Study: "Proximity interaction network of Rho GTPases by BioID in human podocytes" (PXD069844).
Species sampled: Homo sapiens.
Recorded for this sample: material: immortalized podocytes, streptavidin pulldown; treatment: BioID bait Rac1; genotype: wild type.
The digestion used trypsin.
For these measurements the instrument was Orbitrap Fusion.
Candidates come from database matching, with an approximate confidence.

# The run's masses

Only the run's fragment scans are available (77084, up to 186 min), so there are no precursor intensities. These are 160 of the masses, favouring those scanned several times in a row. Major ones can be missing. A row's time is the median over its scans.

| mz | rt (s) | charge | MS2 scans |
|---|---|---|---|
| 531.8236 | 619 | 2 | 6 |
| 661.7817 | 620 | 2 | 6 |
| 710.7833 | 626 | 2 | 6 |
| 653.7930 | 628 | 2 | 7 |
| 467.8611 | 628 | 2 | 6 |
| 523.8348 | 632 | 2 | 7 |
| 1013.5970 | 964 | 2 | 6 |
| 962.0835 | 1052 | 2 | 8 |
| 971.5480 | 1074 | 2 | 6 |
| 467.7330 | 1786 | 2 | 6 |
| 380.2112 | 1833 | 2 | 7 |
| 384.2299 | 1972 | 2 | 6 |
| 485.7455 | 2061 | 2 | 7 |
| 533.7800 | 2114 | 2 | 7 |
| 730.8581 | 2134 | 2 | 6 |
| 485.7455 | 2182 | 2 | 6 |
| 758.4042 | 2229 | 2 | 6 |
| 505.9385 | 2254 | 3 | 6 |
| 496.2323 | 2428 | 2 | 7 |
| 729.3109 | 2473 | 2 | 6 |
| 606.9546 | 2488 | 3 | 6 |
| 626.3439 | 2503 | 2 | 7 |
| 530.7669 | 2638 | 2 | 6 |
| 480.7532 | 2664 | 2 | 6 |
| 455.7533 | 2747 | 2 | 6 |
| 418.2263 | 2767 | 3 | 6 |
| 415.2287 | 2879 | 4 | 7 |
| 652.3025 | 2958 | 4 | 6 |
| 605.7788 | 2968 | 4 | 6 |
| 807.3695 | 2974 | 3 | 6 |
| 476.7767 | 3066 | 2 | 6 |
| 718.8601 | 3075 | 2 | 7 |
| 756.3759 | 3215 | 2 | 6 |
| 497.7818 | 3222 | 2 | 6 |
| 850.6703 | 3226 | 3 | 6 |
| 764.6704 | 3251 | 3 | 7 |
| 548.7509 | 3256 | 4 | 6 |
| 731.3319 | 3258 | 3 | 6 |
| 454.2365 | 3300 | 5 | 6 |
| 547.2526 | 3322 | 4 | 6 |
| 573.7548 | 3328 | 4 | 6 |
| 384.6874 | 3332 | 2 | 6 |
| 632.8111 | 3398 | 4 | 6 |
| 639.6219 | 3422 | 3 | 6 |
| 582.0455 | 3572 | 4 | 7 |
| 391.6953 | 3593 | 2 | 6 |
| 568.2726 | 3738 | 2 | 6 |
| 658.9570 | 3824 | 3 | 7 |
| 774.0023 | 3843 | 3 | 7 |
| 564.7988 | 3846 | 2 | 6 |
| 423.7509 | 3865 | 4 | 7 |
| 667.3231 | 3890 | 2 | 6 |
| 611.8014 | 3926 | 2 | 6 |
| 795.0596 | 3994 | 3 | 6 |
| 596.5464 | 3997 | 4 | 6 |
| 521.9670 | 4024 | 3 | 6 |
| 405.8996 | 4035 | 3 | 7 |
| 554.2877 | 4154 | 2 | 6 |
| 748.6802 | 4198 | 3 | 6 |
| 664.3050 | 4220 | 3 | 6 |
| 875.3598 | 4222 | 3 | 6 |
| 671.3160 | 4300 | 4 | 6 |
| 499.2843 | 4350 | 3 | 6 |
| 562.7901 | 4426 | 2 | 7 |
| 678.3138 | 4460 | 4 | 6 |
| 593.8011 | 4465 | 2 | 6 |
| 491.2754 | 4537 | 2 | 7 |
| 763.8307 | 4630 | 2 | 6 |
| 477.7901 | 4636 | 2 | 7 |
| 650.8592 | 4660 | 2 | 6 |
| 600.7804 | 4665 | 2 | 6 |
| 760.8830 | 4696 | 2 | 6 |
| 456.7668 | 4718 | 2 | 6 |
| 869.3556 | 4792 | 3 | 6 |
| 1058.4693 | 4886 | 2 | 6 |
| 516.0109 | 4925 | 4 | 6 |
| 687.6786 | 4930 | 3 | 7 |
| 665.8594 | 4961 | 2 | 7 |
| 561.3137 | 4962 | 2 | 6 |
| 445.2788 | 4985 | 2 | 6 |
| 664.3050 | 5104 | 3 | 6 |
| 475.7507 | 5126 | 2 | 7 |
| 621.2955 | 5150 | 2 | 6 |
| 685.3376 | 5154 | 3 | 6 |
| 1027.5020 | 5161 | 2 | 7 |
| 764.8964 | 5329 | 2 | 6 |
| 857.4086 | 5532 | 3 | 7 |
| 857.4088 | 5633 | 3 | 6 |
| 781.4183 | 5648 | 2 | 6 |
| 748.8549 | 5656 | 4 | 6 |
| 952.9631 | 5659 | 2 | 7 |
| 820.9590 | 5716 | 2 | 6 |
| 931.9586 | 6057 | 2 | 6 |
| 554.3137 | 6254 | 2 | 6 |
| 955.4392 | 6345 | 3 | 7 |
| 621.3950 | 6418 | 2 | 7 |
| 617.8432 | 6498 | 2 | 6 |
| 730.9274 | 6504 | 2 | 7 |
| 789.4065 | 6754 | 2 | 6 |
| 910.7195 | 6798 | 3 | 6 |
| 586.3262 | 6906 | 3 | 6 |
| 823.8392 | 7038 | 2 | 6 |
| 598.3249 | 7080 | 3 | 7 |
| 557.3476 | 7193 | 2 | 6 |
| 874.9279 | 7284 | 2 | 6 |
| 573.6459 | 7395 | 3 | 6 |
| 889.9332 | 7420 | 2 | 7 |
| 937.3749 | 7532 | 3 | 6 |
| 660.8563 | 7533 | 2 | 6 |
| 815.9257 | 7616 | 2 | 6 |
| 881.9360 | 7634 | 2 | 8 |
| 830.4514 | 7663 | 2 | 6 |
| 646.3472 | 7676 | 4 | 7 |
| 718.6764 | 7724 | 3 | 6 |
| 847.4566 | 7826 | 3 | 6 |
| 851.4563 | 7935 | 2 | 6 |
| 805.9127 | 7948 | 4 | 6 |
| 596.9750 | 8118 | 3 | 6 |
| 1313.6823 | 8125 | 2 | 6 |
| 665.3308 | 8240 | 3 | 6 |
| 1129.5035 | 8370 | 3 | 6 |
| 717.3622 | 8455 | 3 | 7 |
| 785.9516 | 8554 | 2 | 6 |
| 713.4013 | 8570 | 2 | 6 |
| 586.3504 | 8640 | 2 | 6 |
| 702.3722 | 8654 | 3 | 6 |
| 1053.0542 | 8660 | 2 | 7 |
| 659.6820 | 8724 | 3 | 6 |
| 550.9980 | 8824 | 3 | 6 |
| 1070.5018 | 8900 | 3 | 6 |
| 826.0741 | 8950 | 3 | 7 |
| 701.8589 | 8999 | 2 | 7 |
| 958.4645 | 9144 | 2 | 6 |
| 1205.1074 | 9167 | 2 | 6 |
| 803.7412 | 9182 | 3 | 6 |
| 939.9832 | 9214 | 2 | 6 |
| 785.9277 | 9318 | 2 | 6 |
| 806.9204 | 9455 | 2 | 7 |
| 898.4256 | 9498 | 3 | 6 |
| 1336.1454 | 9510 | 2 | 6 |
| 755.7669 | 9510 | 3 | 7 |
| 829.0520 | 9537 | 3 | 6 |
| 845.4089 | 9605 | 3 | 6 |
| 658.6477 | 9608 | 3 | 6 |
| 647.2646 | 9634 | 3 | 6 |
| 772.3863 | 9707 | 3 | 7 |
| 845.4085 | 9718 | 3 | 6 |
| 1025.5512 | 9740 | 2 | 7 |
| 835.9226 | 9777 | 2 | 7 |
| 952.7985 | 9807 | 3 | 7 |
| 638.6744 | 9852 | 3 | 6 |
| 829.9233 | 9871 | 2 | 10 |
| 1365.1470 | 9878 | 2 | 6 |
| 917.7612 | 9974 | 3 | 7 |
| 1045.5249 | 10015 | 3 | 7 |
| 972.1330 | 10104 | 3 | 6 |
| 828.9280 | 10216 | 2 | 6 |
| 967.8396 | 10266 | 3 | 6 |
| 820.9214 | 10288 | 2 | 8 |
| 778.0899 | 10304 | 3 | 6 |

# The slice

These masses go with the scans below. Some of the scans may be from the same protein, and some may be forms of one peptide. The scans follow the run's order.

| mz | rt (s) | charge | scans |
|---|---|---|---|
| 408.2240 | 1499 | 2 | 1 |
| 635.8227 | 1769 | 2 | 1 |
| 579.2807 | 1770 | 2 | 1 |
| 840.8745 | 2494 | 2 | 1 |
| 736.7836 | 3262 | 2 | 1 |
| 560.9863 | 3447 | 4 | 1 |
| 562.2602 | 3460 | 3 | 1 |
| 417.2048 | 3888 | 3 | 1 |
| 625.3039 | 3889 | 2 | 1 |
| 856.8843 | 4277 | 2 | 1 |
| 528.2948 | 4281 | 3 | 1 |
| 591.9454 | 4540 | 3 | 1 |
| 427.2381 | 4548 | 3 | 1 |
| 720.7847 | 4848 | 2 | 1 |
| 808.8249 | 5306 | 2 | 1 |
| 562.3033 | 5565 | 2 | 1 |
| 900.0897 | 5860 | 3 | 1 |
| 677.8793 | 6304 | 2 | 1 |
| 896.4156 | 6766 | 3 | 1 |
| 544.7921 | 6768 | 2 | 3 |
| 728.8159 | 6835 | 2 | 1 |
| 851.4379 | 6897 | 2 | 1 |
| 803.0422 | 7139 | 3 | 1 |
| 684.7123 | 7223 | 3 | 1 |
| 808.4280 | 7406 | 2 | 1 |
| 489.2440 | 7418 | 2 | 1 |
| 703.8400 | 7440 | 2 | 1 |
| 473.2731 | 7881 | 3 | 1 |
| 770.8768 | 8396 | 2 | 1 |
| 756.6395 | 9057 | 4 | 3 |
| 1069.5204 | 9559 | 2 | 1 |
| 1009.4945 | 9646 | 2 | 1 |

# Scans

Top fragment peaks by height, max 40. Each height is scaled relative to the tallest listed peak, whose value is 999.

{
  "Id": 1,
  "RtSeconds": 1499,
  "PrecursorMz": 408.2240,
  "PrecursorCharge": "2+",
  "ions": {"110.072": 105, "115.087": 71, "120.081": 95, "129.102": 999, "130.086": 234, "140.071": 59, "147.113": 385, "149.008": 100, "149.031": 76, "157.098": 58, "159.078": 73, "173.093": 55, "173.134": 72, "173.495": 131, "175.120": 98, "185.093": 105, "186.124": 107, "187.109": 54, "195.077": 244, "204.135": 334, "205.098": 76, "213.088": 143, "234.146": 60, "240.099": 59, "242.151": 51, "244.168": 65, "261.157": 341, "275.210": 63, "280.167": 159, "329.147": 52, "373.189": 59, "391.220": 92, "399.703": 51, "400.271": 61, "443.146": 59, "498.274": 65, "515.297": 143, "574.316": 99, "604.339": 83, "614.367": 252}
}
Peak annotations: no assignments
Shortlist: unassigned

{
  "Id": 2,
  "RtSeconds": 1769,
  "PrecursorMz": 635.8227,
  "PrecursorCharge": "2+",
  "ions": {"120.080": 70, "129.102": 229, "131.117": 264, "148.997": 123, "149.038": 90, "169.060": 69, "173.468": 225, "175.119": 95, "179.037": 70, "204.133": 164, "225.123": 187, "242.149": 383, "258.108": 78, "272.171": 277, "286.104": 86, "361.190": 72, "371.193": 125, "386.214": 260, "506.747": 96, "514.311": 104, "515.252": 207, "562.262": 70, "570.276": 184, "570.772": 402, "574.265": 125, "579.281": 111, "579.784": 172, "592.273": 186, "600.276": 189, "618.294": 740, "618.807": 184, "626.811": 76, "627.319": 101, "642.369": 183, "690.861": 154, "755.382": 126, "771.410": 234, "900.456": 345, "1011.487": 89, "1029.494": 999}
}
Peak annotations: 175.119 = y1, 272.171 = y2, 386.214 = y3, 514.311 = y4, 642.369 = y5, 771.410 = y6, 900.456 = y7, 1029.494 = y8, 515.252 = y8++, 579.281 = y9++, 242.149 = b2, 371.193 = b3, 1011.487 = y8-H2O, 570.276 = y9-H2O++, 570.772 = y9-NH3++, 225.123 = b2-NH3, 626.811 = parent-H2O++, 258.108 = int. QE, 627.319 = parent-H2O++ isotope
Shortlist:
  LQEEEQKNPR, 99%

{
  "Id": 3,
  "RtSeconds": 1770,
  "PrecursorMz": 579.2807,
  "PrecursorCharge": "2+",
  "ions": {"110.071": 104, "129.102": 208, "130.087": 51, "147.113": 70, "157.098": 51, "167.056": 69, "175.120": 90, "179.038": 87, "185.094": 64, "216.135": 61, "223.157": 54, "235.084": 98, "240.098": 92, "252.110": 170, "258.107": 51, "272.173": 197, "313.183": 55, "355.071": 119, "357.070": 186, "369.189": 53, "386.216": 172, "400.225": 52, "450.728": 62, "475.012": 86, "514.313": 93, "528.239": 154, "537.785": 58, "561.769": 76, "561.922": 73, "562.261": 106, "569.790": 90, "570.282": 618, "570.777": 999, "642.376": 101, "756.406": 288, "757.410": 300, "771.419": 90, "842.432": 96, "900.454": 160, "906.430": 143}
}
Compared with scan 2, the neutral mass is about 113.08 Da lighter. Shared peaks include scan 2's y1, y2, y3, y4, y5, y6 and y7. Shifted by that mass: that scan's b3 to 258.107 (b2 here).
Peak annotations: 175.120 = y1, 272.173 = y2, 386.216 = y3, 514.313 = y4, 642.376 = y5, 771.419 = y6, 900.454 = y7, 450.728 = y7++, 258.107 = b2, 369.189 = y3-NH3, 240.098 = b2-H2O, 570.282 = parent-H2O++, 570.777 = parent-NH3++
Shortlist:
  QEEEQKNPR, 99%

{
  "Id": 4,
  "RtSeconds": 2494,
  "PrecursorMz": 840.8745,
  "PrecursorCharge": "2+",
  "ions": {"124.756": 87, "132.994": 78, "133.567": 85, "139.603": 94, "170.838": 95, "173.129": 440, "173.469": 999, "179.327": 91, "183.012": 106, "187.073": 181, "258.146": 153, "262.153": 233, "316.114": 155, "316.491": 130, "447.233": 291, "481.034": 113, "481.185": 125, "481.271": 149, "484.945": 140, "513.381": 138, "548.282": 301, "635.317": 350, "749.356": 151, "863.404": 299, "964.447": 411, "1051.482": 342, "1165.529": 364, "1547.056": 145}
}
Peak annotations: 262.153 = y2, 447.233 = y4, 548.282 = y5, 635.317 = y6, 749.356 = y7, 863.404 = y8, 964.447 = y9, 1051.482 = y10, 1165.529 = y11, 258.146 = b3, 173.129 = a2, 187.073 = int. GE, 316.114 = int. GEE
Shortlist:
  SLGEENSTNNSTGQSR, 99%

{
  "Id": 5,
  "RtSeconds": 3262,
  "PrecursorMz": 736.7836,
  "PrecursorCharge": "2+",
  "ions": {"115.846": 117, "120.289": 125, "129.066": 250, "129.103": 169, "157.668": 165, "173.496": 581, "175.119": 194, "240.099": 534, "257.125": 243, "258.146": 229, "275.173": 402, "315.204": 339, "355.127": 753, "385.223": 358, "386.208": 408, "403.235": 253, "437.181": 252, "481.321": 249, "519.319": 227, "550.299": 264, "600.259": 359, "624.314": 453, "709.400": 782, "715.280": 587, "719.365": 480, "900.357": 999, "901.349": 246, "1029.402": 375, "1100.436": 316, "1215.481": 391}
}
Peak annotations: 175.119 = y1, 437.181 = y3, 600.259 = y4, 715.280 = y5, 900.357 = y7, 1029.402 = y8, 1100.436 = y9, 1215.481 = y10, 240.099 = b2-H2O, 355.127 = b3-H2O
Shortlist:
  EQDAEGQDYC(+58.01)TR, 99%

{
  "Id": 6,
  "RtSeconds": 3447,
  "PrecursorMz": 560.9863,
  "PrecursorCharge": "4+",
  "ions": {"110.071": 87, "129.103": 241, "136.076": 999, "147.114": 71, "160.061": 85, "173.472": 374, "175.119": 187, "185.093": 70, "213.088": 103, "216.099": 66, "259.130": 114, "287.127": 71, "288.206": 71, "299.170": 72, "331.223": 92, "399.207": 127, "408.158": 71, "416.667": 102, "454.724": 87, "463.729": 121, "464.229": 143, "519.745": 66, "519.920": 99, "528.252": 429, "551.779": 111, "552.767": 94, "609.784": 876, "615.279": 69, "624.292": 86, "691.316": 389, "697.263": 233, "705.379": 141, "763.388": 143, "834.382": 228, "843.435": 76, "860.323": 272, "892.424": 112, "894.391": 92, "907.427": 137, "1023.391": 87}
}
Peak annotations: 175.119 = y1, 331.223 = y2, 299.170 = y4++, 399.207 = y6++, 463.729 = y7++, 528.252 = y8++, 609.784 = y9++, 691.316 = y10++, 894.391 = y13++, 697.263 = b6, 860.323 = b7, 1023.391 = b8, 454.724 = y7-H2O++, 110.071 = imm(H), 136.076 = imm(Y), 464.229 = y7++ isotope
Shortlist:
  DNSHNEYYYEEAEHERR, 99%

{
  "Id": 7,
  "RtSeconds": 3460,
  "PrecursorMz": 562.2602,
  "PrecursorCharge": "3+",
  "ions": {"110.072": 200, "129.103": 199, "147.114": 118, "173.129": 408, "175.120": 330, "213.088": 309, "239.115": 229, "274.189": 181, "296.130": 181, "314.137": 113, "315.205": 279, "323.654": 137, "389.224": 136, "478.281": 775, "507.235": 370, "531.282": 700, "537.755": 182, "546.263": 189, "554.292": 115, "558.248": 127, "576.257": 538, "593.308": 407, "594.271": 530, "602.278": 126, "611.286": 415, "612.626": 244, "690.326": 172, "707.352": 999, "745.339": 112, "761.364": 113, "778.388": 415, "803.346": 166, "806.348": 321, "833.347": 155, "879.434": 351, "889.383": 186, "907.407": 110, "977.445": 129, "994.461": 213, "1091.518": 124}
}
Peak annotations: 175.120 = y1, 274.189 = y2, 478.281 = y4, 593.308 = y5, 707.352 = y6, 778.388 = y7, 879.434 = y8, 994.461 = y9, 1091.518 = y10, 546.263 = y10++, 239.115 = b2, 507.235 = b5, 594.271 = b6, 806.348 = b8, 690.326 = y6-NH3, 761.364 = y7-NH3, 977.445 = y9-NH3, 537.755 = y10-NH3++, 576.257 = b6-H2O, 889.383 = b9-H2O, 213.088 = int. PD, 314.137 = int. PDT, 110.072 = imm(H)
Shortlist:
  HTGPNSPDTANDGFVR, 99%

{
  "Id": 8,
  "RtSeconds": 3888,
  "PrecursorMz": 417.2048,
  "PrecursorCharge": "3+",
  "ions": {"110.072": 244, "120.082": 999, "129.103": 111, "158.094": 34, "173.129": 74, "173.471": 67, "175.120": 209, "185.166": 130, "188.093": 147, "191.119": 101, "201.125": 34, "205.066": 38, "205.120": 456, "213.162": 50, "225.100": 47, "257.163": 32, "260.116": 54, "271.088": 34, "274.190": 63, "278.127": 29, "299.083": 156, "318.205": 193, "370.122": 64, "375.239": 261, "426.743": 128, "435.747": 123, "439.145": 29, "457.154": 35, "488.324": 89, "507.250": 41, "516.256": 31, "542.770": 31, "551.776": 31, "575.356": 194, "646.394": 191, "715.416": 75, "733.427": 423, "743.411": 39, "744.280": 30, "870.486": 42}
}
Peak annotations: 175.120 = y1, 274.190 = y2, 375.239 = y3, 488.324 = y4, 575.356 = y5, 646.394 = y6, 733.427 = y7, 870.486 = y8, 435.747 = y8++, 516.256 = y9++, 551.776 = y10++, 158.094 = y1-NH3, 257.163 = y2-NH3, 715.416 = y7-H2O, 426.743 = y8-H2O++, 507.250 = y9-H2O++, 542.770 = y10-H2O++, 744.280 = b7-H2O, 191.119 = a2, 173.129 = int. SL-CO, 201.125 = int. SL, 225.100 = int. HS, 271.088 = int. C(+58.01)H-CO, 299.083 = int. C(+58.01)H, 370.122 = int. AC(+58.01)H, 457.154 = int. AC(+58.01)HS, 110.072 = imm(H), 120.082 = imm(F)
Shortlist:
  FAC(+58.01)HSASLTVR, 99%

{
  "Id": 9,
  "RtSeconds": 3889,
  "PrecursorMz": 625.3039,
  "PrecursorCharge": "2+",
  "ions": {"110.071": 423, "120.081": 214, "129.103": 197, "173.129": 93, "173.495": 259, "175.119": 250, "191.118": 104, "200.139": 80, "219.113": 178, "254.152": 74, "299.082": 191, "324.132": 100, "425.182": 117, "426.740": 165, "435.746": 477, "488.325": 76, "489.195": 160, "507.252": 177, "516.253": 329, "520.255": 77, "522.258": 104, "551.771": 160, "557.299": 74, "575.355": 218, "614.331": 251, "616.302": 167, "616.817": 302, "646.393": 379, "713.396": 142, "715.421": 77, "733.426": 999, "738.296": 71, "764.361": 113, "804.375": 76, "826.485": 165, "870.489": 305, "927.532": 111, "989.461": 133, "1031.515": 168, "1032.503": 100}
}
The same neutral mass as scan 8, at another charge and at about the same time. Recurring here: scan 8's y4, y5, y6, y7, y8, y8++, y9++ and y10++.
Peak annotations: 175.119 = y1, 488.325 = y4, 575.355 = y5, 646.393 = y6, 733.426 = y7, 870.489 = y8, 435.746 = y8++, 1031.515 = y9, 516.253 = y9++, 551.771 = y10++, 219.113 = b2, 715.421 = y7-H2O, 426.740 = y8-H2O++, 507.252 = y9-H2O++, 191.118 = a2, 616.302 = parent-H2O++, 299.082 = int. C(+58.01)H, 110.071 = imm(H), 120.081 = imm(F)
Shortlist:
  FAC(+58.01)HSASLTVR, 99%

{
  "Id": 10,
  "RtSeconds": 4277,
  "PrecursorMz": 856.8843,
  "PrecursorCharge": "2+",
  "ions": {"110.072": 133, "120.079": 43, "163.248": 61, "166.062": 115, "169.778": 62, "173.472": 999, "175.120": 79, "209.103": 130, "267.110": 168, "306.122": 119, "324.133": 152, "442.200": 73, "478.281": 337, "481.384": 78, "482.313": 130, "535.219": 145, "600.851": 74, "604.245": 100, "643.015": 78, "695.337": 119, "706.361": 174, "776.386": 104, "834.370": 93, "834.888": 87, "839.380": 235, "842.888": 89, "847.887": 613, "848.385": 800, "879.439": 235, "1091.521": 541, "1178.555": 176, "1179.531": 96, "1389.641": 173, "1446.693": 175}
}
Compared with scan 7, the neutral mass is about 28.00 Da heavier. Recurring here: that scan's y1, y4, y8 and y10. Shifted by that mass: that scan's b2 to 267.110.
Peak annotations: 175.120 = y1, 478.281 = y4, 879.439 = y8, 1091.521 = y10, 1178.555 = y11, 1389.641 = y13, 695.337 = y13++, 166.062 = b1, 267.110 = b2, 324.133 = b3, 306.122 = b3-H2O, 604.245 = b6-H2O, 847.887 = parent-H2O++, 848.385 = parent-NH3++, 110.072 = imm(H), 120.079 = imm(F)
Shortlist:
  (+27.99)-HTGPNSPDTANDGFVR, 85%

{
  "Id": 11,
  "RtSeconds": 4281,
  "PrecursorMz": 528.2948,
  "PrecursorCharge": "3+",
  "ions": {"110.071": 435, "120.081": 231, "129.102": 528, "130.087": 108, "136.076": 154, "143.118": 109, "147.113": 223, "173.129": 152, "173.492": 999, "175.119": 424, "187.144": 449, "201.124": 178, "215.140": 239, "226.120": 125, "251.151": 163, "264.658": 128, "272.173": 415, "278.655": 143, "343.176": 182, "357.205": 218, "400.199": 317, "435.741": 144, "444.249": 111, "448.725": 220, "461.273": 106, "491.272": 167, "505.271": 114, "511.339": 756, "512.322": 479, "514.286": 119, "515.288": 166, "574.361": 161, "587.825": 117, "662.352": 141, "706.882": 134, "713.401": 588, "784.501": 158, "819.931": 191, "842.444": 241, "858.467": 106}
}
Peak annotations: 147.113 = y1, 461.273 = y4, 574.361 = y5, 784.501 = y7, 514.286 = y9++, 251.151 = b2, 278.655 = b5++, 343.176 = b6++, 400.199 = b7++, 448.725 = b8++, 505.271 = b9++, 129.102 = y1-H2O, 130.087 = y1-NH3, 444.249 = y4-NH3, 110.071 = imm(H)
Shortlist:
  HLAPHENPIISLNK, 99%

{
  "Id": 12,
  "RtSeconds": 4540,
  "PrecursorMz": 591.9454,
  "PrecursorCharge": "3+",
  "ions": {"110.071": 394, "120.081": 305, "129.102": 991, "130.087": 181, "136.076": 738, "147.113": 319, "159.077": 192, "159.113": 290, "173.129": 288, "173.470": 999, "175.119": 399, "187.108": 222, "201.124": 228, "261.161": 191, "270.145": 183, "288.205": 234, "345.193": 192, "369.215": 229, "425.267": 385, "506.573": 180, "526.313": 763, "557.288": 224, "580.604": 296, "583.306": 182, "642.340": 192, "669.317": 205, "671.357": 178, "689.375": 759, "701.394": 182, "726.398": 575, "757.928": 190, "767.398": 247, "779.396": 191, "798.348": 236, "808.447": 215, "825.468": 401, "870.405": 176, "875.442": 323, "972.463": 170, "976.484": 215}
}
Peak annotations: 175.119 = y1, 288.205 = y2, 425.267 = y3, 526.313 = y4, 689.375 = y5, 345.193 = y5++, 875.442 = y7, 976.484 = y8, 159.077 = b2, 798.348 = b7, 671.357 = y5-H2O, 110.071 = imm(H), 136.076 = imm(Y)
Shortlist:
  ASVHC(+58.01)LETGEYTHIR, 99%

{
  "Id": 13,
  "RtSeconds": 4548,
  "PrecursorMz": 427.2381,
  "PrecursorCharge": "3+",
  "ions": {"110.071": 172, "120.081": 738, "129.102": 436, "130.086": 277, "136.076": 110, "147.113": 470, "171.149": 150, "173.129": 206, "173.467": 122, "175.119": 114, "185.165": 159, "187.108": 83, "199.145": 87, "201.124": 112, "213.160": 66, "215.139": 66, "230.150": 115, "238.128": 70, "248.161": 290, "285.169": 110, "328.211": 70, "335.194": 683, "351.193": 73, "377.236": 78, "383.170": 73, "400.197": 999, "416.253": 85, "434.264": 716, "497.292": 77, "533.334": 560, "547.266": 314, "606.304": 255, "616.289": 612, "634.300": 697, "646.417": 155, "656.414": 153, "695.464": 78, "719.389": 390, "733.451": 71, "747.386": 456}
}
Peak annotations: 147.113 = y1, 248.161 = y2, 335.194 = y3, 434.264 = y4, 533.334 = y5, 646.417 = y6, 733.451 = y7, 285.169 = b2, 400.197 = b3, 547.266 = b4, 634.300 = b5, 747.386 = b6, 129.102 = y1-H2O, 130.086 = y1-NH3, 230.150 = y2-H2O, 416.253 = y4-H2O, 383.170 = b3-NH3, 616.289 = b5-H2O, 606.304 = a5, 719.389 = a6, 171.149 = int. VV-CO, 173.129 = int. SL-CO, 185.165 = int. LV-CO, 187.108 = int. VS, 199.145 = int. VV, 201.124 = int. SL, 213.160 = int. LV, 120.081 = imm(F)
Shortlist:
  RQDFSLVVSTK, 99%

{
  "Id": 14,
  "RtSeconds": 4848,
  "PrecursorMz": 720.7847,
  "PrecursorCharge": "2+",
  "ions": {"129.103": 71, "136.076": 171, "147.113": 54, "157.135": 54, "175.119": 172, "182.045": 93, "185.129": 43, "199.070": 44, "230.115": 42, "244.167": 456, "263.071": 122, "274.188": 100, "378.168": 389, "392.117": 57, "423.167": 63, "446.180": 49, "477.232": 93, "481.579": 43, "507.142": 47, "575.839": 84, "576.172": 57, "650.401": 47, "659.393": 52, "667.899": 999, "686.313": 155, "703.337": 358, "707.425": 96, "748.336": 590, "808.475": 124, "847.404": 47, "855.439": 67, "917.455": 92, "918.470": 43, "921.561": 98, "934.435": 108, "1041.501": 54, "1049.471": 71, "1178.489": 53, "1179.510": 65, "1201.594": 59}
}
Peak annotations: 175.119 = y1, 423.167 = y3, 748.336 = y6, 847.404 = y7, 934.435 = y8, 1049.471 = y9, 263.071 = b2, 392.117 = b3, 507.142 = b4, 199.070 = b2-CH4SO, 576.172 = b5-H2O
Shortlist:
  DM(+15.99)EDSVPLDC(+58.01)SR, 99%

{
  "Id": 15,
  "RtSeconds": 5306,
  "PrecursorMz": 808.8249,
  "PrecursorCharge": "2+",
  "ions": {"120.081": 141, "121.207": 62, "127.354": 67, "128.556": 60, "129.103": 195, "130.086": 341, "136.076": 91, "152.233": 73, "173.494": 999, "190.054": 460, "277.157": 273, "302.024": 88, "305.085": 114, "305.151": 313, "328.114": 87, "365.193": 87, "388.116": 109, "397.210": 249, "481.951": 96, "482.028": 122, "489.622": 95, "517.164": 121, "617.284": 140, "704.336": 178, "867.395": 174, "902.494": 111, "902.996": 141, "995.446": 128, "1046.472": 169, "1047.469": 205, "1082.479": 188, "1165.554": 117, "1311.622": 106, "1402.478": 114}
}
Peak annotations: 397.210 = y3, 617.284 = y5, 704.336 = y6, 867.395 = y7, 995.446 = y8, 1082.479 = y9, 190.054 = b1, 305.085 = b2, 129.103 = y1-H2O, 130.086 = y1-NH3, 388.116 = b3-H2O, 517.164 = b4-H2O, 136.076 = imm(Y)
Shortlist:
  (+42.01)-M(+15.99)DTESQYSGYSYK, 99%

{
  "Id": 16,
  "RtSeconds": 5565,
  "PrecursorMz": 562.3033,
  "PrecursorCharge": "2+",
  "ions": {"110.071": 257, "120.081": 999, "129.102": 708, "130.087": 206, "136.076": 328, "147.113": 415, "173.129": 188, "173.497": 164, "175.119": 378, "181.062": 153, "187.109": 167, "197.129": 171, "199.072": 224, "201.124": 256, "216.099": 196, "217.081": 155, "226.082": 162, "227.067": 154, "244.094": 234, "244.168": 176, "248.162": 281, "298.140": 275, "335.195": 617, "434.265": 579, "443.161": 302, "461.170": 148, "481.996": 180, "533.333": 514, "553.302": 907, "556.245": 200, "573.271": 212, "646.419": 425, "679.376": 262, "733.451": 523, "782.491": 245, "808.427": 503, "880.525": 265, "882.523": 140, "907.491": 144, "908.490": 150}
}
Against scan 13, this peptide measures about 156.10 Da lighter. Shared peaks include that scan's y1, y2, y3, y4, y5, y6 and y7. Shifted by that mass: scan 13's b3 to 244.094 (b2 here).
Peak annotations: 147.113 = y1, 248.162 = y2, 335.195 = y3, 434.265 = y4, 533.333 = y5, 646.419 = y6, 733.451 = y7, 880.525 = y8, 244.094 = b2, 129.102 = y1-H2O, 130.087 = y1-NH3, 226.082 = b2-H2O, 227.067 = b2-NH3, 461.170 = b4-NH3, 573.271 = b5-H2O, 216.099 = a2, 553.302 = parent-H2O++, 173.129 = int. SL-CO, 187.109 = int. VS, 201.124 = int. SL, 120.081 = imm(F)
Shortlist:
  QDFSLVVSTK, 99%

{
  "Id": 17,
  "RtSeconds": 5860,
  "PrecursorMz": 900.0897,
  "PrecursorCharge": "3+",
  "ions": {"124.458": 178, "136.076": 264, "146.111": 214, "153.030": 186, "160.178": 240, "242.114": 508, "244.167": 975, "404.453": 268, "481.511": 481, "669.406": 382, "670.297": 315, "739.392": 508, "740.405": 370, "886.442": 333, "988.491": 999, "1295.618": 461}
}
Peak annotations: 244.167 = y2, 669.406 = y6, 988.491 = y9, 1295.618 = y12, 242.114 = b3-H2O, 136.076 = imm(Y)
Shortlist:
  TASISSSPSEGTPTVGSYGC(+58.01)TPQSLPK selected as M+1, 60%

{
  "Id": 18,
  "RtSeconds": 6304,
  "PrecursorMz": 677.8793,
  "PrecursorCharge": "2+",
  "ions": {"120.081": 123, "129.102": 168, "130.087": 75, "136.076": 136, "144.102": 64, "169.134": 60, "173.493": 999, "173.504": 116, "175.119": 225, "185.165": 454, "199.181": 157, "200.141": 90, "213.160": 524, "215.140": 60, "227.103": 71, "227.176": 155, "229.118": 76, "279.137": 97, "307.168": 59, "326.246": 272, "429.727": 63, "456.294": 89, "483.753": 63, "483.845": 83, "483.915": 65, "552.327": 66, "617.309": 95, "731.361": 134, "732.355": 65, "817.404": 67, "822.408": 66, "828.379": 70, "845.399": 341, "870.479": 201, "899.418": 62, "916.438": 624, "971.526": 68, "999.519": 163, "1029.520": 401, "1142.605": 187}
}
Peak annotations: 175.119 = y1, 456.294 = y4, 617.309 = y5, 731.361 = y6, 845.399 = y7, 916.438 = y8, 1029.520 = y9, 1142.605 = y10, 213.160 = b2, 326.246 = b3, 828.379 = y7-NH3, 899.418 = y8-NH3, 185.165 = a2, 199.181 = int. IL-CO, 227.176 = int. IL
Shortlist:
  LVILANNC(+58.01)PALR, 99%

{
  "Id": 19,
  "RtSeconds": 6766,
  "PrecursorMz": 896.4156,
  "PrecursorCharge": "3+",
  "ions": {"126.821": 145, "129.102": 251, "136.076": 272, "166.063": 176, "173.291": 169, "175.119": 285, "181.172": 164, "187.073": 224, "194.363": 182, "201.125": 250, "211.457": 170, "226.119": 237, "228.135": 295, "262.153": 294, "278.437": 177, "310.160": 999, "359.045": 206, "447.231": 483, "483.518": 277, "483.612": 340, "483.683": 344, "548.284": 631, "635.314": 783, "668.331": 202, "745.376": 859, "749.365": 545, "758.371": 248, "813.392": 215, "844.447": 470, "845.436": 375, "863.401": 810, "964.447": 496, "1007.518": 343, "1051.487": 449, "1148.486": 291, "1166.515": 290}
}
Against scan 4, this peptide measures about 1006.49 Da heavier. Recurring here: scan 4's y2, y4, y5, y6, y7, y8, y9 and y10.
Peak annotations: 175.119 = y1, 262.153 = y2, 447.231 = y4, 548.284 = y5, 635.314 = y6, 749.365 = y7, 863.401 = y8, 964.447 = y9, 1051.487 = y10, 745.376 = b5, 844.447 = b6, 1007.518 = b7, 1148.486 = y11-NH3, 226.119 = b3-H2O, 187.073 = int. GE, 201.125 = int. SL, 136.076 = imm(Y)
Shortlist:
  VSGFK(+226.08)VYSLGEENSTNNSTGQSR, 90%

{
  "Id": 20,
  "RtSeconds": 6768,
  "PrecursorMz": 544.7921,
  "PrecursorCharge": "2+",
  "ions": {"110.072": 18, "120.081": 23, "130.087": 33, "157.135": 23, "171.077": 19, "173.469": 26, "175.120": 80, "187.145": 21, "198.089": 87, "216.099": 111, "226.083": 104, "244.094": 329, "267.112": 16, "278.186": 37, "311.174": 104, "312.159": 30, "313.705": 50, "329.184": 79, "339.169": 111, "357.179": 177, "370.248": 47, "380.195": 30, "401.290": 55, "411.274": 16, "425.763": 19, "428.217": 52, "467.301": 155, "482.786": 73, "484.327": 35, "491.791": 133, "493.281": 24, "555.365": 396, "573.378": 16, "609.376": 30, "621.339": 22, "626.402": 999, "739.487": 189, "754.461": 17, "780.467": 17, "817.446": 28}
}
Peak annotations: no assignments
Shortlist: no reliable match

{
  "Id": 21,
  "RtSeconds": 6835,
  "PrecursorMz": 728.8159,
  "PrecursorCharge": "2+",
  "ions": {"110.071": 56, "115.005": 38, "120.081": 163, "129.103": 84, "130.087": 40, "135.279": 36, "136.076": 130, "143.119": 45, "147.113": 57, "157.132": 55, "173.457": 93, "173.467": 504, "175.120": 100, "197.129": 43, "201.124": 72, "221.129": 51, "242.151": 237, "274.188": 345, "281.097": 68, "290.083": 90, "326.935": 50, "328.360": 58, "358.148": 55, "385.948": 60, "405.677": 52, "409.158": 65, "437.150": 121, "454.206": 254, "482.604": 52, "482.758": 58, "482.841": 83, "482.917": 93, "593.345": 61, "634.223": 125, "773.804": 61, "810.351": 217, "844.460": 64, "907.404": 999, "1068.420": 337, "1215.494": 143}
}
Peak annotations: 175.120 = y1, 274.188 = y2, 810.351 = y6, 405.677 = y6++, 907.404 = y7, 454.206 = y7++, 1215.494 = y9, 242.151 = b3, 1068.420 = b9, 634.223 = int. PPC(+58.01)YD, 120.081 = imm(F), 136.076 = imm(Y)
Shortlist:
  GAIFC(+58.01)PPC(+58.01)YDVR, 99%

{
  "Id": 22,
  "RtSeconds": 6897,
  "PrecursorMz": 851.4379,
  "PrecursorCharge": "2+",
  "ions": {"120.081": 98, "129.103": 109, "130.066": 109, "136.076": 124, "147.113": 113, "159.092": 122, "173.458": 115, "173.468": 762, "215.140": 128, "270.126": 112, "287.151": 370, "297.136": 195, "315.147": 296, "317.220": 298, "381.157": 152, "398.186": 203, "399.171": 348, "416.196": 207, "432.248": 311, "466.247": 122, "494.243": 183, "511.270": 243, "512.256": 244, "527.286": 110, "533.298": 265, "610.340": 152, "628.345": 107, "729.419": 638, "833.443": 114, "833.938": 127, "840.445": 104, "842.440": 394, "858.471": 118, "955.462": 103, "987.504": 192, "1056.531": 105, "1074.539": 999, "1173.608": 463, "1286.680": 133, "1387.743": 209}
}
Peak annotations: 147.113 = y1, 317.220 = y3, 432.248 = y4, 533.298 = y5, 729.419 = y7, 987.504 = y9, 1074.539 = y10, 1173.608 = y11, 1387.743 = y13, 315.147 = b2, 416.196 = b3, 628.345 = b5, 129.103 = y1-H2O, 840.445 = y8-H2O, 1056.531 = y10-H2O, 297.136 = b2-H2O, 398.186 = b3-H2O, 399.171 = b3-NH3, 511.270 = b4-H2O, 512.256 = b4-NH3, 610.340 = b5-H2O, 955.462 = b8-H2O, 287.151 = a2, 842.440 = parent-H2O++, 215.140 = int. TL, 159.092 = imm(W)
Shortlist:
  QWTLVSEEPVTN(+0.98)GLK, 99%

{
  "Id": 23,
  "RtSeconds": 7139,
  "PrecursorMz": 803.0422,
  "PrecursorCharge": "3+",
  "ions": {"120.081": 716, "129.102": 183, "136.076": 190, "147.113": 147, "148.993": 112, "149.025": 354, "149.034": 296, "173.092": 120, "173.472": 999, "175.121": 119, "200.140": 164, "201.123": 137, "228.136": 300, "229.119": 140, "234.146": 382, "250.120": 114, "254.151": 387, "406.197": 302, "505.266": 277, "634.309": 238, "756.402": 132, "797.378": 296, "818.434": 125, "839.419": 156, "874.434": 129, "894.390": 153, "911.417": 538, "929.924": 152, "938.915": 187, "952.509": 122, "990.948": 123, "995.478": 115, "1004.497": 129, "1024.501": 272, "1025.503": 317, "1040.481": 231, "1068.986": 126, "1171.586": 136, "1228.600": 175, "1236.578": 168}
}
Peak annotations: 147.113 = y1, 234.146 = y2, 406.197 = y4, 505.266 = y5, 634.309 = y6, 797.378 = y7, 911.417 = y8, 1024.501 = y9, 1171.586 = y10, 1228.600 = y11, 173.092 = b2, 1236.578 = b11, 129.102 = y1-H2O, 894.390 = y8-NH3, 254.151 = b3-H2O, 200.140 = int. IN-CO, 201.123 = int. TV, 228.136 = int. IN, 229.119 = int. VE, 120.081 = imm(F), 136.076 = imm(Y), 1025.503 = y9 isotope
Shortlist:
  ATVEC(+58.01)VKDQFGFINYEVGDSK, 99%

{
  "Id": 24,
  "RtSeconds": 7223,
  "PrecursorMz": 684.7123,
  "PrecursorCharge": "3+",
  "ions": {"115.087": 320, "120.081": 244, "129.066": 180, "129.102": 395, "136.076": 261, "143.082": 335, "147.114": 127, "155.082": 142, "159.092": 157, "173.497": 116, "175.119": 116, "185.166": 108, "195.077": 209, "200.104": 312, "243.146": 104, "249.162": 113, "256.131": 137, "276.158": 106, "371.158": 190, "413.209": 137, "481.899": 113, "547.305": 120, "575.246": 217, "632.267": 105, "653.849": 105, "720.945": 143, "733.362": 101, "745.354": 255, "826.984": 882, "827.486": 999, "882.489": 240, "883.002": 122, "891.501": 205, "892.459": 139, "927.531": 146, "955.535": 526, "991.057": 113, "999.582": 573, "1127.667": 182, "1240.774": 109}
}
Peak annotations: 147.114 = y1, 276.158 = y2, 547.305 = y5, 999.582 = y9, 1127.667 = y10, 1240.774 = y11, 720.945 = y13++, 826.984 = y15++, 891.501 = y16++, 955.535 = y18++, 991.057 = y19++, 143.082 = b2, 200.104 = b3, 129.102 = y1-H2O, 882.489 = y16-H2O++, 883.002 = y16-NH3++, 115.087 = a2, 129.066 = int. AG, 413.209 = int. PDSI, 827.486 = y15++ isotope
Shortlist:
  AAGAEPDSILKPELLSAIEK, 99%

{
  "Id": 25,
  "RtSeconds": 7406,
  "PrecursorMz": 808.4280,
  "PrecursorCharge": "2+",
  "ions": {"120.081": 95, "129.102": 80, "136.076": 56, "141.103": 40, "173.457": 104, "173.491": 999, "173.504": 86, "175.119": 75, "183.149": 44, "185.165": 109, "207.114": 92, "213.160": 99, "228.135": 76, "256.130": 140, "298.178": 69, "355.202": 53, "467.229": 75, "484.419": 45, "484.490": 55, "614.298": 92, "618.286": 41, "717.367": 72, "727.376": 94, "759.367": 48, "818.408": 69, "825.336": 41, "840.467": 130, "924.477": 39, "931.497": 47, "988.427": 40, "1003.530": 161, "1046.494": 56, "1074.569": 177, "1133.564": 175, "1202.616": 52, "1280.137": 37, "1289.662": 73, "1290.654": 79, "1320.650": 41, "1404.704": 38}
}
Peak annotations: 175.119 = y1, 467.229 = y3, 614.298 = y4, 727.376 = y5, 840.467 = y6, 1003.530 = y7, 1074.569 = y8, 1202.616 = y9, 1289.662 = y10, 213.160 = b2, 759.367 = b7-NH3, 185.165 = a2, 120.081 = imm(F), 136.076 = imm(Y), 1290.654 = y10 isotope
Shortlist:
  VLNSQAYLLFYER, 99%

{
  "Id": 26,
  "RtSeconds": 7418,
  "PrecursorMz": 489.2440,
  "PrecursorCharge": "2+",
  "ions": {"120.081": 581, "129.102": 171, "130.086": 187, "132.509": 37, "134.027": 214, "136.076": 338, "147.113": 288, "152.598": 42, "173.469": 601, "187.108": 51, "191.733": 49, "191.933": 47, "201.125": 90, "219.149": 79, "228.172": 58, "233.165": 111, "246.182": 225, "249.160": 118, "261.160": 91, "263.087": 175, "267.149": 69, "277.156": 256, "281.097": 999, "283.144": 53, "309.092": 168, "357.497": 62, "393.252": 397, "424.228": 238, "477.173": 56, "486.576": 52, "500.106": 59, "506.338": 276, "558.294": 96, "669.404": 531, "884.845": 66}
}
Peak annotations: 147.113 = y1, 246.182 = y2, 393.252 = y3, 506.338 = y4, 669.404 = y5, 309.092 = b2, 129.102 = y1-H2O, 130.086 = y1-NH3, 228.172 = y2-H2O, 134.027 = a1, 281.097 = a2, 233.165 = int. IF-CO, 249.160 = int. YI-CO, 261.160 = int. IF, 277.156 = int. YI, 424.228 = int. FYI, 120.081 = imm(F), 136.076 = imm(Y)
Shortlist:
  C(+58.01)FYIFVK, 99%

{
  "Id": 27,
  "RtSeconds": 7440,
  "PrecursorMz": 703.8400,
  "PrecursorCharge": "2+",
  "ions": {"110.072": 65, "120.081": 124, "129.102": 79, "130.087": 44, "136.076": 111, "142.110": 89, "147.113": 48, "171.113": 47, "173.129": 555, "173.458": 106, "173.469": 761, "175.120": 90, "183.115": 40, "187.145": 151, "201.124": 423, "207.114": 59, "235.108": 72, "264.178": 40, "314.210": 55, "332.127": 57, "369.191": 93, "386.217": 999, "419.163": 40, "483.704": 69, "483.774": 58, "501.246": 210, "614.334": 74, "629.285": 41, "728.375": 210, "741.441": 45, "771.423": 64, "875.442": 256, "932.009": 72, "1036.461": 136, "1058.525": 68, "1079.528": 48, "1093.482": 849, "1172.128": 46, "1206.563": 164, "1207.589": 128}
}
Peak annotations: 175.120 = y1, 386.217 = y3, 501.246 = y4, 614.334 = y5, 728.375 = y6, 875.442 = y7, 1036.461 = y8, 1093.482 = y9, 1206.563 = y10, 201.124 = b2, 314.210 = b3, 369.191 = y3-NH3, 183.115 = b2-H2O, 173.129 = a2, 171.113 = int. IG, 120.081 = imm(F)
Shortlist:
  SLIGC(+58.01)FNLDPNR, 99%

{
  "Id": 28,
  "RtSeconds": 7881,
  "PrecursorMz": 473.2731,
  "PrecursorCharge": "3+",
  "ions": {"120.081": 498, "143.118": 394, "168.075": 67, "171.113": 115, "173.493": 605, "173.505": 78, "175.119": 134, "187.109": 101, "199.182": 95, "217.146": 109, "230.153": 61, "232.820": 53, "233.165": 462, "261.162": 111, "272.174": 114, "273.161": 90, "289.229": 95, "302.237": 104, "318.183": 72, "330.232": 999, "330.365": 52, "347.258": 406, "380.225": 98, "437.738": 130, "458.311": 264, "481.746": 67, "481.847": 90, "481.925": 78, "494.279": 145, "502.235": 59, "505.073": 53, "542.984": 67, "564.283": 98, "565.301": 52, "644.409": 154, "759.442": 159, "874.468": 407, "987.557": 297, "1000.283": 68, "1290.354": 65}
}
Peak annotations: 175.119 = y1, 458.311 = y4, 644.409 = y5, 759.442 = y6, 380.225 = y6++, 874.468 = y7, 437.738 = y7++, 987.557 = y8, 494.279 = y8++, 171.113 = b2, 318.183 = b3, 143.118 = a2, 233.165 = int. LF-CO, 261.162 = int. LF, 120.081 = imm(F)
Shortlist:
  GLFIIDDK(+58.01)GILR, 75%

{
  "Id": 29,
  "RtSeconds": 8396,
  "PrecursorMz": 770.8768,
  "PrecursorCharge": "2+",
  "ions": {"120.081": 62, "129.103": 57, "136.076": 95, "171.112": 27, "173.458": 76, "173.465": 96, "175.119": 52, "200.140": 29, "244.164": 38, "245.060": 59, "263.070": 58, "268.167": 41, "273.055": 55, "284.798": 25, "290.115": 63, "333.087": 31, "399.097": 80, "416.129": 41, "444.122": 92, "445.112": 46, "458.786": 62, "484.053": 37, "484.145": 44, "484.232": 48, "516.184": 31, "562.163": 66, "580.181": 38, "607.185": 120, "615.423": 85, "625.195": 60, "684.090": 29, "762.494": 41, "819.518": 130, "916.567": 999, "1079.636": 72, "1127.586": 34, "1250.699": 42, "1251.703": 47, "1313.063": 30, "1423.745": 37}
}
Peak annotations: 175.119 = y1, 615.423 = y5, 762.494 = y6, 819.518 = y7, 916.567 = y8, 458.786 = y8++, 1079.636 = y9, 1250.699 = y11, 625.195 = b5, 273.055 = b2-H2O, 444.122 = b4-H2O, 445.112 = b4-NH3, 607.185 = b5-H2O, 263.070 = a2, 333.087 = int. C(+58.01)GN, 120.081 = imm(F), 136.076 = imm(Y), 1251.703 = y11 isotope
Shortlist:
  EC(+58.01)GNYPGFLTILR, 99%

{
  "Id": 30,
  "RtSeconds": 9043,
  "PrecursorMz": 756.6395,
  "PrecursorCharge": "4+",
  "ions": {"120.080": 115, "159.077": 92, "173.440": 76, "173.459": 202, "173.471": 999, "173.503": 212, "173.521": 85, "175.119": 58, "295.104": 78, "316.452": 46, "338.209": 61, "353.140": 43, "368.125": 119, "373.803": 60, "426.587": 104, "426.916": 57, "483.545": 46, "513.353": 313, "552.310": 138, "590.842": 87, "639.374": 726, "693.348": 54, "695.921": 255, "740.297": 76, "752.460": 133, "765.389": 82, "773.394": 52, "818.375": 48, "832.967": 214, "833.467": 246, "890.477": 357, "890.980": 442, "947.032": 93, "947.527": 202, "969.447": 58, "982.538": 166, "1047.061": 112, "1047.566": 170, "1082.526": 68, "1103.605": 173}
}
Peak annotations: no assignments
Shortlist: not identified

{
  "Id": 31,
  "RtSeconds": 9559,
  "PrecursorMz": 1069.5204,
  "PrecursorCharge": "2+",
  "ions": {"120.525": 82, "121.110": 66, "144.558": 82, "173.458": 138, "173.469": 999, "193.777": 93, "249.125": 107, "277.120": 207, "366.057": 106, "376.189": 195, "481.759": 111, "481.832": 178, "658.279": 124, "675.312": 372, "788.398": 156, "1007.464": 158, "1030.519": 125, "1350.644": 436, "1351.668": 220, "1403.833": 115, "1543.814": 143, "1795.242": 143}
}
Peak annotations: no assignments
Shortlist: unassigned

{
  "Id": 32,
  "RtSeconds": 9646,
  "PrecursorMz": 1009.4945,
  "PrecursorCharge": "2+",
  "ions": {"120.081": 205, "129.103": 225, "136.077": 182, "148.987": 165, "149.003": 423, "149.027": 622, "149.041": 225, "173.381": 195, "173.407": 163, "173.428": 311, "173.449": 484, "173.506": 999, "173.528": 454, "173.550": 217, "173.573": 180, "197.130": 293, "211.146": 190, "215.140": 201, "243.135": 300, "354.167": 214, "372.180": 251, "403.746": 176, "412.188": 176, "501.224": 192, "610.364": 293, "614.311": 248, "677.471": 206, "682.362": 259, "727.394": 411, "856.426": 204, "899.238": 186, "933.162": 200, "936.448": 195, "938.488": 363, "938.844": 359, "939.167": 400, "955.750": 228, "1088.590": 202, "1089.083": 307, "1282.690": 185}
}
Peak annotations: 243.135 = b2, 372.180 = b3, 501.224 = b4, 614.311 = b5, 727.394 = b6, 354.167 = b3-H2O, 215.140 = a2
Shortlist:
  ELEELLLEASQESGQETL, 90%

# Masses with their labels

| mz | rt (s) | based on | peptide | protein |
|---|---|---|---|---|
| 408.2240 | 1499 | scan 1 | unknown | - |
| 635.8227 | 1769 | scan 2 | LQEEEQKNPR | VANGL2 |
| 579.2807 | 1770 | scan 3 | QEEEQKNPR | VANGL2 |
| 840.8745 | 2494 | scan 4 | SLGEENSTNNSTGQSR | VANGL2 |
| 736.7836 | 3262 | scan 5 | EQDAEGQDYC(+58.01)TR | SLFN11 (or a close relative) |
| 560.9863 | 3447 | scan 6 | DNSHNEYYYEEAEHERR | VANGL2 |
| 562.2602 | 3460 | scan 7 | HTGPNSPDTANDGFVR | HNRNPH1 (or a close relative) |
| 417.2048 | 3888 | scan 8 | FAC(+58.01)HSASLTVR | NONO |
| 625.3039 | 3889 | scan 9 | FAC(+58.01)HSASLTVR | NONO |
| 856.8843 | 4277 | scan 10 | (+27.99)-HTGPNSPDTANDGFVR | HNRNPH1 (or a close relative) |
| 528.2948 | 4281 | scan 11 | HLAPHENPIISLNK | RASSF8 |
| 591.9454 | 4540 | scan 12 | ASVHC(+58.01)LETGEYTHIR | THOC2 |
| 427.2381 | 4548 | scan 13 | RQDFSLVVSTK | VANGL2 |
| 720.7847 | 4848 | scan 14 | DM(+15.99)EDSVPLDC(+58.01)SR | VANGL2 |
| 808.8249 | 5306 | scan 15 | (+42.01)-M(+15.99)DTESQYSGYSYK | VANGL2 |
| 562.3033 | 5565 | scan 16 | QDFSLVVSTK | VANGL2 |
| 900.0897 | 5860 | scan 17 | TASISSSPSEGTPTVGSYGC(+58.01)TPQSLPK selected as M+1 (uncertain) | LARP1, if the peptide is right |
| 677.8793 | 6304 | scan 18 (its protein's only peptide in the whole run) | LVILANNC(+58.01)PALR | RPL30 (rests on one peptide) |
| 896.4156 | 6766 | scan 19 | VSGFK(+226.08)VYSLGEENSTNNSTGQSR | VANGL2 |
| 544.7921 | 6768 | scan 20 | unknown | - |
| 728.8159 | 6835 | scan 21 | GAIFC(+58.01)PPC(+58.01)YDVR | PDLIM7 |
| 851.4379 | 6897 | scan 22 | QWTLVSEEPVTN(+0.98)GLK | VANGL2 |
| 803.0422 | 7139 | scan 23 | ATVEC(+58.01)VKDQFGFINYEVGDSK | CSDE1 |
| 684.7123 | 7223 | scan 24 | AAGAEPDSILKPELLSAIEK | UBXN6 |
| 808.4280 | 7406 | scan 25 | VLNSQAYLLFYER | USP16 |
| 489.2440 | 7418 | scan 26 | C(+58.01)FYIFVK | SLFN11 (or a close relative) |
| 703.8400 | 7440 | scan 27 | SLIGC(+58.01)FNLDPNR | THOC2 |
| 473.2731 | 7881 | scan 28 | GLFIIDDK(+58.01)GILR (uncertain) | PRDX1 (or a close relative), if the peptide is right |
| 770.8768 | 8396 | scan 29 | EC(+58.01)GNYPGFLTILR | THOC2 |
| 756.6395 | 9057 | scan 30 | unknown | - |
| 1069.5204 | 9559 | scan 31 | unknown | - |
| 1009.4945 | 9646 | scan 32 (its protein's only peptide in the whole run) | ELEELLLEASQESGQETL | PPP1R37 (rests on one peptide) |

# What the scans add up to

- Scans 2, 3, 4, 6, 13, 14, 15, 16, 19 and 22: 10 peptides of Vang-like protein 2 (VANGL2, Q9ULK5). These scans cover residues 1-13, 94-105, 302-324, 335-351, 373-382, 459-473 and 482-492 of its 521 residues.
- Scans 5 and 26: 2 peptides of Schlafen family member 11 (SLFN11, Q7Z7L1). These scans cover residues 102-108 and 478-489 of its 901 residues. Each could also come from a close relative.
- Scans 12, 27 and 29: 3 peptides of THO complex subunit 2 (THOC2, Q8NI27). These scans cover residues 198-209, 1063-1075 and 1107-1121 of its 1593 residues.